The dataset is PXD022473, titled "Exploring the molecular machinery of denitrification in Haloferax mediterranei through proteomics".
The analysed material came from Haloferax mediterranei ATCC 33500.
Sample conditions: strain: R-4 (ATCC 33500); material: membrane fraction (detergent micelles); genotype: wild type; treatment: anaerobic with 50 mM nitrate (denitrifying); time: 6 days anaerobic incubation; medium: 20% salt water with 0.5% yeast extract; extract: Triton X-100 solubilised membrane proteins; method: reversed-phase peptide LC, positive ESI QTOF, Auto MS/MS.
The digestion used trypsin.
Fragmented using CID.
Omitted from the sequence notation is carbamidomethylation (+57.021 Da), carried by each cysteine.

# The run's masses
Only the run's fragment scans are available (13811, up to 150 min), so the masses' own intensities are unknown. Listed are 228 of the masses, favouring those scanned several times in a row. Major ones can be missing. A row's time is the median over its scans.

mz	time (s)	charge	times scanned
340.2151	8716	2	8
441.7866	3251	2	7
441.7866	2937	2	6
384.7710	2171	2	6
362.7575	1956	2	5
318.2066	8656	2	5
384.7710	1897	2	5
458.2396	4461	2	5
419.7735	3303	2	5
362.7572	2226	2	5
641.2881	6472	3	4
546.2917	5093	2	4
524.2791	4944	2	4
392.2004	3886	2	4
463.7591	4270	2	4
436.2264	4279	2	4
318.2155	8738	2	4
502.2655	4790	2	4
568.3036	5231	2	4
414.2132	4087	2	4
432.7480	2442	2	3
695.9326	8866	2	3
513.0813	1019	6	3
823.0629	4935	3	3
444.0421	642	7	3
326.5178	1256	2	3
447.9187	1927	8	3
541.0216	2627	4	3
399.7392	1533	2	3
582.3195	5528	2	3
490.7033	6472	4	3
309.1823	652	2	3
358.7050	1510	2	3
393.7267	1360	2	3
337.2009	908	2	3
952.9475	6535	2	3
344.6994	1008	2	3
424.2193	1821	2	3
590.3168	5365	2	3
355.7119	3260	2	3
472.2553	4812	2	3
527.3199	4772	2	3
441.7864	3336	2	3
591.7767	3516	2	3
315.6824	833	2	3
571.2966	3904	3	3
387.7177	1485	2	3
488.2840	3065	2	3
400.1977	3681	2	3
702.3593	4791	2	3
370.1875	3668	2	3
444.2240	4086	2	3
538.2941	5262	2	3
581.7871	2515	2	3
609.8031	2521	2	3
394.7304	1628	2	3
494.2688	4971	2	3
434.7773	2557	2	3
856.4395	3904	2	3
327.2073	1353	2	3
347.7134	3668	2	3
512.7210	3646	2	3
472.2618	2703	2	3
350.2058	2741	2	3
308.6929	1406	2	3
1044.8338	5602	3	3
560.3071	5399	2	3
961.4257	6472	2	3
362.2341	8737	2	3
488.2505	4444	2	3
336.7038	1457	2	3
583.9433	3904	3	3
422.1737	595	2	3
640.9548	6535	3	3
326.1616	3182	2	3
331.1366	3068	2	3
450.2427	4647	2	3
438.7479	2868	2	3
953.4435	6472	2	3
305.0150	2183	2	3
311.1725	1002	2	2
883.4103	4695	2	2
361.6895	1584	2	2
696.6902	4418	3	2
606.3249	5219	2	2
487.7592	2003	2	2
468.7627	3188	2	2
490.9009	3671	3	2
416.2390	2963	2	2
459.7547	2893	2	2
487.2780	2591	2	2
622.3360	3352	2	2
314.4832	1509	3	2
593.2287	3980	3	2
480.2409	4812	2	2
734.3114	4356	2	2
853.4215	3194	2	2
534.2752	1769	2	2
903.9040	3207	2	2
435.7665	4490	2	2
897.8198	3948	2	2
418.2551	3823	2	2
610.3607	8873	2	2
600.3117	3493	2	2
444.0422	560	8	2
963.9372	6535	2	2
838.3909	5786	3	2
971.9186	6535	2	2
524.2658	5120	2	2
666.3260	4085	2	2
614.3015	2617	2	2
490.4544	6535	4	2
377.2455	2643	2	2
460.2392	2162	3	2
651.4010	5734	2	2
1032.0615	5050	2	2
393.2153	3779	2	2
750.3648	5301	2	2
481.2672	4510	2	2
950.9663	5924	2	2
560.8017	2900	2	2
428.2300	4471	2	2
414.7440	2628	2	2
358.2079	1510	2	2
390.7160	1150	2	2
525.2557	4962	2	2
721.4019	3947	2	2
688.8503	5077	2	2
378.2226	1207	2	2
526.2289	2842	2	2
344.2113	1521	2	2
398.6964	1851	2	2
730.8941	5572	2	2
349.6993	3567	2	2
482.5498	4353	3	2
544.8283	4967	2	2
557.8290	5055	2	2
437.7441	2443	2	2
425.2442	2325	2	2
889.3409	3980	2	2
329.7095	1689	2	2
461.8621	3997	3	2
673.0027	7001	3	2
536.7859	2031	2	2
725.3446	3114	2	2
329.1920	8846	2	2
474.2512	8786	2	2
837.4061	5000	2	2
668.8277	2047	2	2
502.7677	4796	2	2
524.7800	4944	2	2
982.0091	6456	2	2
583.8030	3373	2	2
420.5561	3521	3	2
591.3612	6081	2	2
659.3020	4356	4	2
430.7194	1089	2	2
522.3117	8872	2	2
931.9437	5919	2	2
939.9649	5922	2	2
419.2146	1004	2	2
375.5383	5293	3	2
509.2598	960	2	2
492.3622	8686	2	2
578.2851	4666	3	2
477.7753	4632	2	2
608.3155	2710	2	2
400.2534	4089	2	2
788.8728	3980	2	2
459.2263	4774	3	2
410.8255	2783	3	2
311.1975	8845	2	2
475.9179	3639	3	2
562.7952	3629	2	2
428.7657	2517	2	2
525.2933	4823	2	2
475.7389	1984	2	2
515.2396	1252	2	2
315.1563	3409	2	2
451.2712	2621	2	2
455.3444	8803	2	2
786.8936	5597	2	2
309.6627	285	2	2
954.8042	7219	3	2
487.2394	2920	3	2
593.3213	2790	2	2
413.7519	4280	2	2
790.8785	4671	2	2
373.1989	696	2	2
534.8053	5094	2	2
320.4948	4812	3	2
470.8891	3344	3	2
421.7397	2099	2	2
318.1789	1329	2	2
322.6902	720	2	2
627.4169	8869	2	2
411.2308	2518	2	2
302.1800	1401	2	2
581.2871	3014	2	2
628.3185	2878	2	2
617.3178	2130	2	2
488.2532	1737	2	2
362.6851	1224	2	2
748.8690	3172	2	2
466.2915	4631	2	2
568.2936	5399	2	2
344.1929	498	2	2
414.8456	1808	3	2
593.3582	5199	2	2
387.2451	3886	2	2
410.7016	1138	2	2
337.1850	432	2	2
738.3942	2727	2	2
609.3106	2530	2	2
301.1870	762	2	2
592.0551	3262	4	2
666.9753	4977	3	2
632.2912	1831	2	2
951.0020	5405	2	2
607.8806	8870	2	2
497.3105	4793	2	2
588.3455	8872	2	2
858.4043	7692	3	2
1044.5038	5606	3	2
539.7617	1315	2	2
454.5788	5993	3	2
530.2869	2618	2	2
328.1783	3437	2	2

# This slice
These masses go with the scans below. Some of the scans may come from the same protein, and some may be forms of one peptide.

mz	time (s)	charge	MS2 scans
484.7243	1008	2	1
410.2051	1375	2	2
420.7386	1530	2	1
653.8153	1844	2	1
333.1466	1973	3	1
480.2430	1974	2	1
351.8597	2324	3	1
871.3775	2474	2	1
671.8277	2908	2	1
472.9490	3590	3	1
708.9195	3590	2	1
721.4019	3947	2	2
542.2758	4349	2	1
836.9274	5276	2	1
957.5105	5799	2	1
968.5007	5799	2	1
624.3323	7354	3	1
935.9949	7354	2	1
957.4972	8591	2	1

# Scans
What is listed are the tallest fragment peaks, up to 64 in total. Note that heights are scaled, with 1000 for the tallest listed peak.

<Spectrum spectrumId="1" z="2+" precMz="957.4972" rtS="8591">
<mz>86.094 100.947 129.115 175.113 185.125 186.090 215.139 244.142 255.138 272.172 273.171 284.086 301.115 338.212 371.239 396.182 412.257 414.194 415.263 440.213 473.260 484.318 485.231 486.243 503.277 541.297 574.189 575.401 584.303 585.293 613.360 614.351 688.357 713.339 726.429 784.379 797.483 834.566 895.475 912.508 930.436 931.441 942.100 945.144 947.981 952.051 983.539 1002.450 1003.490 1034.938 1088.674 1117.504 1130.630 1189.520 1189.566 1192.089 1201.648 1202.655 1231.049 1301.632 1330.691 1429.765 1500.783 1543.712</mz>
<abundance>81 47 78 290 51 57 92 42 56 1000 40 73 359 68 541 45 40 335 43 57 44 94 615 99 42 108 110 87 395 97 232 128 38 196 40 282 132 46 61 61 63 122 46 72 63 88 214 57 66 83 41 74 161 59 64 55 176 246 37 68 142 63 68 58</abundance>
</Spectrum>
Top hit: (carb)-EQLAVEAFADALELVPR
Match confidence: 90%
Protein: Thermosome, beta subunit (thsB, I3R1P8)
Peak assignments: immonium L/I (86.094); internal LA (185.125); y2 (272.172); b2-NH3 (284.086); b2 (301.115); y3 (371.239); b3-H2O (396.182); b3 (414.194); y4 (484.318); b4 (485.231); b5 (584.303); y5 (613.360); b6 (713.339); b7 (784.379); y7 (797.483); y8-NH3 (895.475); y8 (912.508); b8 (931.441); y9 (983.539); b10 (1117.504); y10 (1130.630); y11 (1201.648); y11 M+1 (1202.655); b12 (1301.632); y12 (1330.691); y13 (1429.765); y14 (1500.783)

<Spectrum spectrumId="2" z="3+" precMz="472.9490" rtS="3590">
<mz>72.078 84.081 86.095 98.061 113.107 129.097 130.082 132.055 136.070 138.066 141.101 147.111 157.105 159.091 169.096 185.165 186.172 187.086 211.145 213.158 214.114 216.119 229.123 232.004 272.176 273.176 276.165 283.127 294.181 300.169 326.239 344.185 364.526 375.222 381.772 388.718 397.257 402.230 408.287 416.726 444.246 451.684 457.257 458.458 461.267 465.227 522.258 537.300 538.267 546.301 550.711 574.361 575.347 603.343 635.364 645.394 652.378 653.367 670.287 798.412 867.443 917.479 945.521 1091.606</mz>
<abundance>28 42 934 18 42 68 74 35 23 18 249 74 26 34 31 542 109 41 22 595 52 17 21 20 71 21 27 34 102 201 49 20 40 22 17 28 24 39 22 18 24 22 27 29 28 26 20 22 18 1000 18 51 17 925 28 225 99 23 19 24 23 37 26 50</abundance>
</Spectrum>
Top hit: IVIPANRPVYFK
Match confidence: 99%
Protein: cytochrome-c oxidase (coxB, I3R3B9)
Peak assignments: immonium V (72.078); immonium K-NH3 (84.081); immonium L/I (86.095); internal PA-CO (141.101); y1 (147.111); internal PA (169.096); a2 (185.165); internal IP (211.145); b2 (213.158); y3++ (229.123); y2 (294.181); b3 (326.239); y10+++ (402.230); y9++ (546.301); internal PANRPV (635.364); y11++ (652.378); y5 (653.367); y9 (1091.606)

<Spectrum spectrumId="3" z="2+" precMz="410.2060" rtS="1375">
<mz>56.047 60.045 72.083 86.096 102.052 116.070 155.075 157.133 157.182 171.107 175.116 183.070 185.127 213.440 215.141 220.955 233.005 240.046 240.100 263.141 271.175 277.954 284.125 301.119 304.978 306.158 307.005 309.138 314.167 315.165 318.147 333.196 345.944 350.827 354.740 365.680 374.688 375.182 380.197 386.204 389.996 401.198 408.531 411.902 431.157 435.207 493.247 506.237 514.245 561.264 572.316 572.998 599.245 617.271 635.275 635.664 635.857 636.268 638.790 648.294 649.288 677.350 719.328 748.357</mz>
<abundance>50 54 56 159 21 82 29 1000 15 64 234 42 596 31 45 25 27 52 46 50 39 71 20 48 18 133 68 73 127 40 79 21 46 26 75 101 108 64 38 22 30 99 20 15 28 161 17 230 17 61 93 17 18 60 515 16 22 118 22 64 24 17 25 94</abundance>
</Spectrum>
Top hit: ALEAEMR
Match confidence: 99%
Protein: Transporter (HFX_0172, I3R103)
Peak assignments: immonium L/I (86.096); a2 (157.133); y1 (175.116); b2 (185.127); y2 (306.158); y5-H2O++ (309.138); b3 (314.167); y5++ (318.147); y6-H2O++ (365.680); y6++ (374.688); parent-H2O++ (401.198); y3 (435.207); y4 (506.237); b5 (514.245); y5-H2O (617.271); y5 (635.275); y6 (748.357)

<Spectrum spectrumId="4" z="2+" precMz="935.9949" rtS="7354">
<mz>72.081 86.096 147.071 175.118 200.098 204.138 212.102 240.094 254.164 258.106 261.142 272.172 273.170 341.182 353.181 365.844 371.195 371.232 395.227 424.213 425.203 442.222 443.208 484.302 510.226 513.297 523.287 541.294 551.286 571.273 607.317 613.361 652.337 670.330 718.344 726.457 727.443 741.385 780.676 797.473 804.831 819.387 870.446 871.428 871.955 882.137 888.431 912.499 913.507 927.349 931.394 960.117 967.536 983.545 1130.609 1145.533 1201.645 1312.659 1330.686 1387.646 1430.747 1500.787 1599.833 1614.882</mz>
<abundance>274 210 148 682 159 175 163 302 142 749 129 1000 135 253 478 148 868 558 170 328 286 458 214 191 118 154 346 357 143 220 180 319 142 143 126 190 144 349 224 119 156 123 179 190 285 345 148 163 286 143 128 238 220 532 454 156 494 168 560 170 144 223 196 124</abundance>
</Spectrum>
Relative to scan 1, the neutral mass is about 43.00 Da lighter. Shared peaks include that scan's y3, y5, y7, y8, y9, y10, y11 and y12. Shifted by that mass: that scan's b2 to 258.106, b3 to 371.195, b4 to 442.222, b5 to 541.294, b6 to 670.330.
Top hit: EQLAVEAFADALELVPR
Match confidence: 99%
Protein: Thermosome, beta subunit (thsB, I3R1P8)
Peak assignments: immonium V (72.081); immonium L/I (86.096); y1 (175.118); b2-H2O (240.094); b2 (258.106); y2 (272.172); b3-H2O (353.181); b3 (371.195); y3 (371.232); b4-H2O (424.213); b4-NH3 (425.203); b4 (442.222); a5 (513.297); b5-H2O (523.287); b5 (541.294); y5 (613.361); b6-H2O (652.337); b6 (670.330); y6 (726.457); b7 (741.385); y7 (797.473); b8-H2O (870.446); b8-NH3 (871.428); b8 (888.431); y8 (912.499); y9 (983.545); y10 (1130.609); b11 (1145.533); y11 (1201.645); y12-H2O (1312.659); y12 (1330.686); b13 (1387.646); b14 (1500.787); b15 (1599.833)

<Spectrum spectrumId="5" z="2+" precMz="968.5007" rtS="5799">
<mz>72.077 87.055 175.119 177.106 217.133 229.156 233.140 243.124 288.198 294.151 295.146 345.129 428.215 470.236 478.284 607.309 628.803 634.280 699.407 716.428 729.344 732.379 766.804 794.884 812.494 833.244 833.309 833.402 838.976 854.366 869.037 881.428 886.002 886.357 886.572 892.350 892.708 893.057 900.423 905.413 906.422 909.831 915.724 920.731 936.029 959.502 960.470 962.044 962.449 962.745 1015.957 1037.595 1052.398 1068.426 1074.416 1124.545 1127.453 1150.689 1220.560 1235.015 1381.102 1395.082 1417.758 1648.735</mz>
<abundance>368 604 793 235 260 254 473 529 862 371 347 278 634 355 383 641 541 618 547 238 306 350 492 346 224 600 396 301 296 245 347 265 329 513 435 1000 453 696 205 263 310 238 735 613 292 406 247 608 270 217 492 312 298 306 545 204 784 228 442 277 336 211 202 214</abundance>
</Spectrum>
Top hit: unidentified

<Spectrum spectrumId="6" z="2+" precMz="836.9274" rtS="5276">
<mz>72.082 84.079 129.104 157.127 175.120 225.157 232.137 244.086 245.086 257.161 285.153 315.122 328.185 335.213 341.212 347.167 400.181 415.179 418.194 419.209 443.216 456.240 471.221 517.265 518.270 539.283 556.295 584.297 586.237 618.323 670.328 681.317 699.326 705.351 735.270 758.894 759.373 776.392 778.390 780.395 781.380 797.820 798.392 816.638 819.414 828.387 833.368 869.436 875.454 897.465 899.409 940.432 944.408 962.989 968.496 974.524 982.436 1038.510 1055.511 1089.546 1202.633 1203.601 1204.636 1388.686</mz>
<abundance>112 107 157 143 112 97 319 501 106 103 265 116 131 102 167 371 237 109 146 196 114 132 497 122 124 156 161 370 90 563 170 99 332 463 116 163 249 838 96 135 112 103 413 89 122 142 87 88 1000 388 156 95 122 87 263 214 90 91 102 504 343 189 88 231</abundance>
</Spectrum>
Top hit: GVQDALDVVASTVADGR
Match confidence: 99%
Protein: Thermosome, beta subunit (thsB, I3R1P8)
Peak assignments: immonium V (72.082); a2 (129.104); y1 (175.120); y2 (232.137); a3 (257.161); b3 (285.153); internal LDV (328.185); y3 (347.167); b4 (400.181); internal DALD (415.179); b5 (471.221); y5 (517.265); b6 (584.297); y6 (618.323); b7-H2O (681.317); b7 (699.326); y7 (705.351); y15++ (758.894); y8-NH3 (759.373); y8 (776.392); b8-H2O (780.395); b8-NH3 (781.380); b8 (798.392); y9 (875.454); b9 (897.465); b10 (968.496); y10 (974.524); b11-NH3 (1038.510); y11 (1089.546); y12 (1202.633); y14 (1388.686)

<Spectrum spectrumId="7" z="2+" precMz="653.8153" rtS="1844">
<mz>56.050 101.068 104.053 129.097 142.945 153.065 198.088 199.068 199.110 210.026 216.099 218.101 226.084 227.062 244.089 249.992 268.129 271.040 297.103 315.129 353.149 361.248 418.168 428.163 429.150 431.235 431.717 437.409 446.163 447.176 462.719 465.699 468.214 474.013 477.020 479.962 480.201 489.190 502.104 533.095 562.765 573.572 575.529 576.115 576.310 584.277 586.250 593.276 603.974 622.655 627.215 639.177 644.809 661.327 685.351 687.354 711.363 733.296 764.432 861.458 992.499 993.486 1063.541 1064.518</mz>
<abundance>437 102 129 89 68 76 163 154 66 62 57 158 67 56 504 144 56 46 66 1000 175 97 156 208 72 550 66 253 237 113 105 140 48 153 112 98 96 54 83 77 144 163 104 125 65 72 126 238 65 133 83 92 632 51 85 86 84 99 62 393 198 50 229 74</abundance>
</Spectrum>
Top hit: QDAMPTSTNTIK
Match confidence: 90%
Protein: cytochrome-c oxidase (coxB, I3R3B9)
Peak assignments: immonium M (104.053); a2 (216.099); b2-H2O (226.084); b2-NH3 (227.062); b2 (244.089); b3 (315.129); y3 (361.248); b4-H2O (428.163); b4-NH3 (429.150); y8++ (431.235); b4 (446.163); parent-H2O++ (644.809); y8 (861.458); y9 (992.499); y10 (1063.541)

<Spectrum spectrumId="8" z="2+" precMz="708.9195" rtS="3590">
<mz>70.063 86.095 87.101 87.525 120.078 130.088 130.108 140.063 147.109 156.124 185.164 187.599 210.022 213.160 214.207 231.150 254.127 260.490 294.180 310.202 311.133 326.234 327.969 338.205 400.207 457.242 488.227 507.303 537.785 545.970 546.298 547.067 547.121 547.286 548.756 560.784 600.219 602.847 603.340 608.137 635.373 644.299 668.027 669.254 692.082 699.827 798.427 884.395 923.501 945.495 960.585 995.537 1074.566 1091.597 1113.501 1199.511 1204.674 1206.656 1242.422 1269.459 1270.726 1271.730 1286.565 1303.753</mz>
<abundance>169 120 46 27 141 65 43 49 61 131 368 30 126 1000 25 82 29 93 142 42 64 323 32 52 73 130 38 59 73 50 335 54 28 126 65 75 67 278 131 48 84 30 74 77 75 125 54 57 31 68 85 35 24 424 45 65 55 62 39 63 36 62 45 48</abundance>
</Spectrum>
Same neutral mass as scan 2, at another charge and at about the same time. The peaks in common include scan 2's b2, y2, y9 and y9++.
Top hit: IVIPANRPVYFK
Match confidence: 99%
Protein: cytochrome-c oxidase (coxB, I3R3B9)
Peak assignments: immonium P (70.063); immonium L/I (86.095); y1-NH3 (130.088); a2 (185.164); b2 (213.160); y2 (294.180); y3 (457.242); y9-NH3++ (537.785); y9++ (546.298); y10++ (602.847); y7 (923.501); b9 (960.585); y9-NH3 (1074.566); y9 (1091.597); y10 (1204.674); b11 (1270.726); y11 (1303.753)

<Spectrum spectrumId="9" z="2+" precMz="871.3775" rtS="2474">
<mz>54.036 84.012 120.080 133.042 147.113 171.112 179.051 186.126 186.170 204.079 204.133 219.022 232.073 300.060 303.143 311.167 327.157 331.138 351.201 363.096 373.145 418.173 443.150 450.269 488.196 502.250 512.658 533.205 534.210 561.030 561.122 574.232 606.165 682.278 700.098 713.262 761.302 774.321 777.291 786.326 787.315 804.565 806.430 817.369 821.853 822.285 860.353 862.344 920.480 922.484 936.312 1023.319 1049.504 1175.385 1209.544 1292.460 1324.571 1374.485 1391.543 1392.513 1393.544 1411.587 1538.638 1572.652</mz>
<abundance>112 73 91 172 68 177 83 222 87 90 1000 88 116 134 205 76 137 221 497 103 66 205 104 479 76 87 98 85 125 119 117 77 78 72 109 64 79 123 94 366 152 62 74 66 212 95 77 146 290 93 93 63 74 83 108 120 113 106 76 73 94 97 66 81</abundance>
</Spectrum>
Top hit: VACSDCENEQVVFGK
Match confidence: 99%
Protein: Small ribosomal subunit protein eS27 (rps27E, I3R2C3)
Peak assignments: immonium F (120.080); immonium C(cam) (133.042); y1 (147.113); b2 (171.112); internal AC-CO (204.079); y2 (204.133); internal AC (232.073); a3 (303.143); b3 (331.138); y3 (351.201); internal CSD (363.096); b4 (418.173); y4 (450.269); b5 (533.205); y13++ (786.326); y7 (806.430); y14++ (821.853); b7 (822.285); y8 (920.480); b8 (936.312); y10 (1209.544); y11 (1324.571); b12 (1391.543); b13 (1538.638)

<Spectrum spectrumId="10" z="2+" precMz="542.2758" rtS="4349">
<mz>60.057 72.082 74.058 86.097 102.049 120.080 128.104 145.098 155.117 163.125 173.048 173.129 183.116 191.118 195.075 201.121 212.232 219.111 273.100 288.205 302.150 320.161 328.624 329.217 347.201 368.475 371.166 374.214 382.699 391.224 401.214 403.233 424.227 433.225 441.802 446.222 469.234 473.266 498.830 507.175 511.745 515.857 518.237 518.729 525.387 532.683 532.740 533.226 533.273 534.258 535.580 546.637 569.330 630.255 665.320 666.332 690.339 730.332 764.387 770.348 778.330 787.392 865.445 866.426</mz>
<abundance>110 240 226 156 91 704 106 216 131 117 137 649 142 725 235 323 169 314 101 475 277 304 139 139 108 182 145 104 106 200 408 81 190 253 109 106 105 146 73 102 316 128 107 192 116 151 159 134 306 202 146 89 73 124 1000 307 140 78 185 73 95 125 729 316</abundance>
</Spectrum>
Top hit: FATVFDDLR
Match confidence: 95%
Protein: Mrr restriction system protein-like protein (mrr, I3R9U5)
Peak assignments: immonium V (72.082); immonium L/I (86.097); immonium F (120.080); a2 (191.118); b2 (219.111); y2 (288.205); b3-H2O (302.150); b3 (320.161); y6++ (382.699); b4-H2O (401.214); y3 (403.233); y7-H2O++ (424.227); y7++ (433.225); parent-H2O++ (533.273); y5 (665.320); y6 (764.387); b7-H2O (778.330); y7 (865.445)

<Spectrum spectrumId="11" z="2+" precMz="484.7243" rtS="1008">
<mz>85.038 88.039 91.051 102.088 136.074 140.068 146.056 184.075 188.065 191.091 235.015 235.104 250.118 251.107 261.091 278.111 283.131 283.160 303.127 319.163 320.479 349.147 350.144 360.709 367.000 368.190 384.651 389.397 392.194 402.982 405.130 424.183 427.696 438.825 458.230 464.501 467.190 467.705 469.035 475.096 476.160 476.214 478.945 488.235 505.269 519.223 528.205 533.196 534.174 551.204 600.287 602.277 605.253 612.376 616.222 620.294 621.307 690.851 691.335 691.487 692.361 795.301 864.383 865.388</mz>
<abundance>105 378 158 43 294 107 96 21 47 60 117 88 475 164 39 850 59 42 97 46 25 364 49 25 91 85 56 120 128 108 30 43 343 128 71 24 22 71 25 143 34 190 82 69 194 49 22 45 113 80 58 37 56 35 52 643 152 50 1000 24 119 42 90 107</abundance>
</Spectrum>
Top hit: NYADSVSGR
Match confidence: 99%
Protein: Thermosome, beta subunit (thsB, I3R1P8)
Peak assignments: immonium D (88.039); immonium Y (136.074); internal YA (235.104); a2 (250.118); b2 (278.111); b3 (349.147); y8++ (427.696); y5 (505.269); b5-H2O (533.196); b5-NH3 (534.174); b5 (551.204); y6-H2O (602.277); y6 (620.294); y7 (691.335)

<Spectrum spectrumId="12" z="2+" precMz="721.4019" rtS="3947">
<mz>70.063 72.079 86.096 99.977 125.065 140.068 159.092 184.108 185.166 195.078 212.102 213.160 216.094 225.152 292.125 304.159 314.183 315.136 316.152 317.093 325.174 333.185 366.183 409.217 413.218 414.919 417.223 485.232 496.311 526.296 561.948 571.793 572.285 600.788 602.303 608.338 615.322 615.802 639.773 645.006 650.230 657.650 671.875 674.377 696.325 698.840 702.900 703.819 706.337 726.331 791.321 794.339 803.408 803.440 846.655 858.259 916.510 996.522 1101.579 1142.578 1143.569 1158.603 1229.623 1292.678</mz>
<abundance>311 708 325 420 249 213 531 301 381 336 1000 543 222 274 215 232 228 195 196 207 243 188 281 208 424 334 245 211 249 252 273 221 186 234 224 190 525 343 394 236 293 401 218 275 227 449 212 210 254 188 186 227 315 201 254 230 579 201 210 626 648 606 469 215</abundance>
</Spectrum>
Top hit: VLAGGGAIEVELASR
Match confidence: 99%
Protein: Thermosome, beta subunit (thsB, I3R1P8)
Peak assignments: immonium V (72.079); immonium L/I (86.096); a2 (185.166); b2 (213.160); y3 (333.185); b7 (526.296); y13++ (615.322); y14++ (671.875); y6 (674.377); y7 (803.408); y8 (916.510); b11 (996.522); y11 (1101.579); y12 (1158.603); y13 (1229.623)

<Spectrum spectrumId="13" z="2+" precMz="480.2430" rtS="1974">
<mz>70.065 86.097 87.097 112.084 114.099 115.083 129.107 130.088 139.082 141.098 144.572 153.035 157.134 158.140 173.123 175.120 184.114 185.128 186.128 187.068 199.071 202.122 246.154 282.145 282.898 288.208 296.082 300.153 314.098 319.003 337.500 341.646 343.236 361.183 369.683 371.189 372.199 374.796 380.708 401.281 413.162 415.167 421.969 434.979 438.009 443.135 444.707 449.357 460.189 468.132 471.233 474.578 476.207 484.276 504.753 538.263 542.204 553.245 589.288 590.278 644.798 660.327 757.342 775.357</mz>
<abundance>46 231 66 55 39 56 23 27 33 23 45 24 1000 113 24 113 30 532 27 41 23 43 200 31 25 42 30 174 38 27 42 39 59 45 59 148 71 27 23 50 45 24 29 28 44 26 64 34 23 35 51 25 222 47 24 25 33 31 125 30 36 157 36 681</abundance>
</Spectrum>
Top hit: AIDALDDAR
Match confidence: 99%
Protein: Uncharacterized protein (HFX_0993, I3R3A1)
Peak assignments: immonium L/I (86.097); a2 (157.134); y1 (175.120); b2 (185.128); y2 (246.154); b3-H2O (282.145); b3 (300.153); y3 (361.183); b4 (371.189); parent-H2O++ (471.233); y4 (476.207); b5 (484.276); y5 (589.288); y6 (660.327); y7-H2O (757.342); y7 (775.357)

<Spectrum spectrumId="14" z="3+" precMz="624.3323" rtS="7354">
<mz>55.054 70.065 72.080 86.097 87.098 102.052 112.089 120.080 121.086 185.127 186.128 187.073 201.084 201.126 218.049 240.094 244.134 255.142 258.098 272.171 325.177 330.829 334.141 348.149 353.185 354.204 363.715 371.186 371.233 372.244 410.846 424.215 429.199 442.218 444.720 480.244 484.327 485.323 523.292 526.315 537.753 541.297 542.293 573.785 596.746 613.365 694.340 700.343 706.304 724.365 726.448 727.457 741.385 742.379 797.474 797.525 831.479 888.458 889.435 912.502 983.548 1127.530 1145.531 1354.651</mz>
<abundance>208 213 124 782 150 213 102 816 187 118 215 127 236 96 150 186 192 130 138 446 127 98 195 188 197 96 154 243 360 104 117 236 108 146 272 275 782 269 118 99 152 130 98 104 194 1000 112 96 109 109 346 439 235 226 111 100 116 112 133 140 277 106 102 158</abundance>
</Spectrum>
The same neutral mass as scan 4, in a different charge state and at about the same time. Shared peaks include that scan's b11, y2, y3, y5, y6, y7, y8 and y9.
Top hit: EQLAVEAFADALELVPR
Match confidence: 99%
Protein: Thermosome, beta subunit (thsB, I3R1P8)
Peak assignments: immonium P (70.065); immonium V (72.080); immonium L/I (86.097); immonium L/I M+1 (87.098); immonium F (120.080); internal LA (185.127); internal EA (201.084); b2-H2O (240.094); y2-NH3 (255.142); y2 (272.171); internal FAD (334.141); b3-H2O (353.185); b3 (371.186); y3 (371.233); b4-H2O (424.215); internal DALE (429.199); y4 (484.327); b5-H2O (523.292); b5 (541.297); y5 (613.365); b7-NH3 (724.365); y6 (726.448); b7 (741.385); y14-NH3++ (742.379); y7 (797.474); b8 (888.458); y8 (912.502); y9 (983.548); b11-H2O (1127.530); b11 (1145.531)

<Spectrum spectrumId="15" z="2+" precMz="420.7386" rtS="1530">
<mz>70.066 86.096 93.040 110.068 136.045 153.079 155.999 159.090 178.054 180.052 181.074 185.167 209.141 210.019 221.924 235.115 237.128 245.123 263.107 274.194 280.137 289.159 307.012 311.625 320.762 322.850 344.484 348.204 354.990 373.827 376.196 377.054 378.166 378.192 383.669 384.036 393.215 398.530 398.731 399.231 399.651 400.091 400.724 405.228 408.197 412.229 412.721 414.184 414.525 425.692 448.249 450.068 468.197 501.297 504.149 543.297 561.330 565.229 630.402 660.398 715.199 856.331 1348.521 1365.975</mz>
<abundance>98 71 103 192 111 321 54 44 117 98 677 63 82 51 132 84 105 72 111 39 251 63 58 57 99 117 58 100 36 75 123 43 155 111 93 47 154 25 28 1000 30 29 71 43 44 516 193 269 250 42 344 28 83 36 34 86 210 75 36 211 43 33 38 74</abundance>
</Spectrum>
Top hit: (carb)-HVISSVR
Match confidence: 85%
Protein: Uncharacterized protein (HFX_0993, I3R3A1)
Peak assignments: immonium L/I (86.096); immonium H (110.068); a1 (153.079); b1 (181.074); b2 (280.137); b3 (393.215); parent-NH3++ (412.229); y4 (448.249); y5 (561.330); y6 (660.398)

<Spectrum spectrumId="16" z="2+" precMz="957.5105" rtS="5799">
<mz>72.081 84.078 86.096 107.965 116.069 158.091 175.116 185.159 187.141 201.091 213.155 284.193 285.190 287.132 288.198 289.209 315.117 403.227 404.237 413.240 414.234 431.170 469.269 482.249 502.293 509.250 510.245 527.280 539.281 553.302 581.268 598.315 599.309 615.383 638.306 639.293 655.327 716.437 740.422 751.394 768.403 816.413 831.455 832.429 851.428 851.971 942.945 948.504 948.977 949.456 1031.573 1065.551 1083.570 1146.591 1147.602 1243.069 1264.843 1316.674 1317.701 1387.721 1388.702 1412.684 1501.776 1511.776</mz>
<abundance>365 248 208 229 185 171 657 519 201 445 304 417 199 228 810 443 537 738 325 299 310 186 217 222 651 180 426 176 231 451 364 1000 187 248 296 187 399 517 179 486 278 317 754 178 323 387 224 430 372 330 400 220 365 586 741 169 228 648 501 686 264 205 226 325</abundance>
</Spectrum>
Top hit: VLAENAGLDSIDTLVDLR
Match confidence: 99%
Protein: Thermosome, beta subunit (thsB, I3R1P8)
Peak assignments: immonium V (72.081); immonium L/I (86.096); y1-NH3 (158.091); y1 (175.116); b2 (213.155); b3 (284.193); y2 (288.198); y3 (403.227); b4 (413.240); y4 (502.293); b5-NH3 (510.245); b5 (527.280); b6 (598.315); y5 (615.383); b7-NH3 (638.306); b7 (655.327); y6 (716.437); y14++ (751.394); y7 (831.455); y16++ (851.428); parent-H2O++ (948.504); parent-NH3++ (948.977); y9 (1031.573); b11-H2O (1065.551); b11 (1083.570); y10 (1146.591); y10 M+1 (1147.602); y12 (1316.674); y13 (1387.721); y14 (1501.776); b15 (1511.776)

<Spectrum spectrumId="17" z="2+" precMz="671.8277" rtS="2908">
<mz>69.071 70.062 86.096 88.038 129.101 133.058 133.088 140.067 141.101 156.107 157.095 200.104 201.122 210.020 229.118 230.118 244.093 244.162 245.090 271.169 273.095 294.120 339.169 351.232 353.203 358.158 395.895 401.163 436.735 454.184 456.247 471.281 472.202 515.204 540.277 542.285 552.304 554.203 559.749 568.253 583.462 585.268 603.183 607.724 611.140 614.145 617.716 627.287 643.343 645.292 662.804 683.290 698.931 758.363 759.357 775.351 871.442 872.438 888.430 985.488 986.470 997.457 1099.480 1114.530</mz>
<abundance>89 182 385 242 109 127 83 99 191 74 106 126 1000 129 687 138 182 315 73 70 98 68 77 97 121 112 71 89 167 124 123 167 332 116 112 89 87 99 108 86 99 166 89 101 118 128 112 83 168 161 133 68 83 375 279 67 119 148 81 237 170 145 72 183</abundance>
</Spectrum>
Top hit: DIENIDGDNLPK
Match confidence: 99%
Protein: Mrr restriction system protein-like protein (mrr, I3R9U5)
Peak assignments: immonium P (70.062); immonium L/I (86.096); a1 (88.038); y1-H2O (129.101); a2 (201.122); b2 (229.118); internal EN (244.093); y2 (244.162); b3 (358.158); internal IDGD (401.163); b4-H2O (454.184); y4 (471.281); b4 (472.202); b5-NH3 (568.253); y6 (643.343); b6-NH3 (683.290); y7 (758.363); y8 (871.442); y9 (985.488); b10 (1099.480); y10 (1114.530)

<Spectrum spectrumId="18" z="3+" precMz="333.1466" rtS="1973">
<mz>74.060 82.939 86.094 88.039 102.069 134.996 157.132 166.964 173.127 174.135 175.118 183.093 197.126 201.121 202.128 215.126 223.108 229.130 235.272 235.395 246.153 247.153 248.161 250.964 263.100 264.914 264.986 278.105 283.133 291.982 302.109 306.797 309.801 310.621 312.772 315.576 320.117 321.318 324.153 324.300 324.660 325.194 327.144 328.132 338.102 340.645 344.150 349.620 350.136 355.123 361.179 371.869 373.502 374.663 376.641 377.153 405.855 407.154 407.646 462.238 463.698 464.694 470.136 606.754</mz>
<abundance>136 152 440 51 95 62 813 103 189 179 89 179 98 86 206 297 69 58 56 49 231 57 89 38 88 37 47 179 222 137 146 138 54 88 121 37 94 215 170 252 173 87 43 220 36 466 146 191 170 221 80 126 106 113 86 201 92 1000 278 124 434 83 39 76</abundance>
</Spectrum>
Relative to scan 13, the neutral mass is about 37.95 Da heavier. Recurring here: that scan's y1, y2 and y3. Shifted by that mass: scan 13's b3 to 338.102.
Top hit: AIDALDDAR and a calcium ion in place of two protons (+37.947 Da), position not fixed by the fragments
Match confidence: 90%
Protein: Uncharacterized protein (HFX_0993, I3R3A1)
Peak assignments: immonium L/I (86.094); immonium D (88.039); a2 (157.132); y1 (175.118); y2-NH3 (229.130); y2 (246.153); parent-H2O+++ (327.144); b3 (338.102); y3-NH3 (344.150); y3 (361.179); y7++ (407.154); y8++ (463.698)

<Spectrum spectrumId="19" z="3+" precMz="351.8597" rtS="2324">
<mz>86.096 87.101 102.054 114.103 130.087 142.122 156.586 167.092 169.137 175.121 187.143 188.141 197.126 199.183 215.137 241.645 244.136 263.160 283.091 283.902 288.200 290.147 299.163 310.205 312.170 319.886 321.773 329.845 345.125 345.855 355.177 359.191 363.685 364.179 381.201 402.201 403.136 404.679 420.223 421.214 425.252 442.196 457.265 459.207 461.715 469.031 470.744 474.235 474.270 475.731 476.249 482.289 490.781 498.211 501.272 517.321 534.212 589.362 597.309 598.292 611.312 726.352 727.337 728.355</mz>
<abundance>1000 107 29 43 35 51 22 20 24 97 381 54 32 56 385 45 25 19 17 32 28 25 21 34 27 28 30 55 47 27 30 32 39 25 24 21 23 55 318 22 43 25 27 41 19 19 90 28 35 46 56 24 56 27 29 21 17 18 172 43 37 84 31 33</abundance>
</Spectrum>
Top hit: LTLEDGIHR
Match confidence: 98%
Protein: Mrr restriction system protein-like protein (mrr, I3R9U5)
Peak assignments: immonium L/I (86.096); immonium L/I M+1 (87.101); immonium E (102.054); y1 (175.121); a2 (187.143); b2-H2O (197.126); b2 (215.137); y4++ (241.645); y5++ (299.163); parent-H2O+++ (345.855); y6++ (363.685); y7++ (420.223); b4 (457.265); internal TLED (459.207); y8++ (470.744); y4 (482.289); y5 (597.309); b6-H2O (611.312); y6 (726.352)

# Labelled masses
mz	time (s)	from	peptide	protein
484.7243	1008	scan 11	NYADSVSGR	thsB
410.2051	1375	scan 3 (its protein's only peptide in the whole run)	ALEAEMR	Transporter (I3R103) (rests on one peptide)
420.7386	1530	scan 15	(carb)-HVISSVR	Uncharacterized protein (I3R3A1)
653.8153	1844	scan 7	QDAMPTSTNTIK	coxB
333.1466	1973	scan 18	AIDALDDAR + a calcium ion in place of two protons (+37.947 Da) (site open)	Uncharacterized protein (I3R3A1)
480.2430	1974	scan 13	AIDALDDAR	Uncharacterized protein (I3R3A1)
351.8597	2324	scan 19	LTLEDGIHR	mrr
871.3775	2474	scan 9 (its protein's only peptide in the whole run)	VACSDCENEQVVFGK	rps27E (rests on one peptide)
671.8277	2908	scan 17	DIENIDGDNLPK	mrr
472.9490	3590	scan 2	IVIPANRPVYFK	coxB
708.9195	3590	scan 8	IVIPANRPVYFK	coxB
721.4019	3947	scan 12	VLAGGGAIEVELASR	thsB
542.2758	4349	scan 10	FATVFDDLR	mrr
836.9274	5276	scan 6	GVQDALDVVASTVADGR	thsB
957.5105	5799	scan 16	VLAENAGLDSIDTLVDLR	thsB
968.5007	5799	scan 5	no label	-
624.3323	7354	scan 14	EQLAVEAFADALELVPR	thsB
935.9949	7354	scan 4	EQLAVEAFADALELVPR	thsB
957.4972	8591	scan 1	(carb)-EQLAVEAFADALELVPR	thsB

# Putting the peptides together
- Scans 1, 4, 6, 11, 12, 14 and 16: 5 peptides of Thermosome, beta subunit (thsB, I3R1P8). These scans cover residues 391-422 and 425-468 of its 554 residues.
- Scans 2, 7 and 8: 2 peptides of cytochrome-c oxidase (coxB, I3R3B9). These scans cover residues 148-159 and 178-189 of its 269 residues.
- Scans 10, 17 and 19: 3 peptides of Mrr restriction system protein-like protein (mrr, I3R9U5). These scans cover residues 166-177, 249-257 and 341-349 of its 452 residues.
- Scans 13, 15 and 18: 2 peptides of Uncharacterized protein (HFX_0993, I3R3A1). These scans cover residues 5-13 and 205-211 of its 346 residues.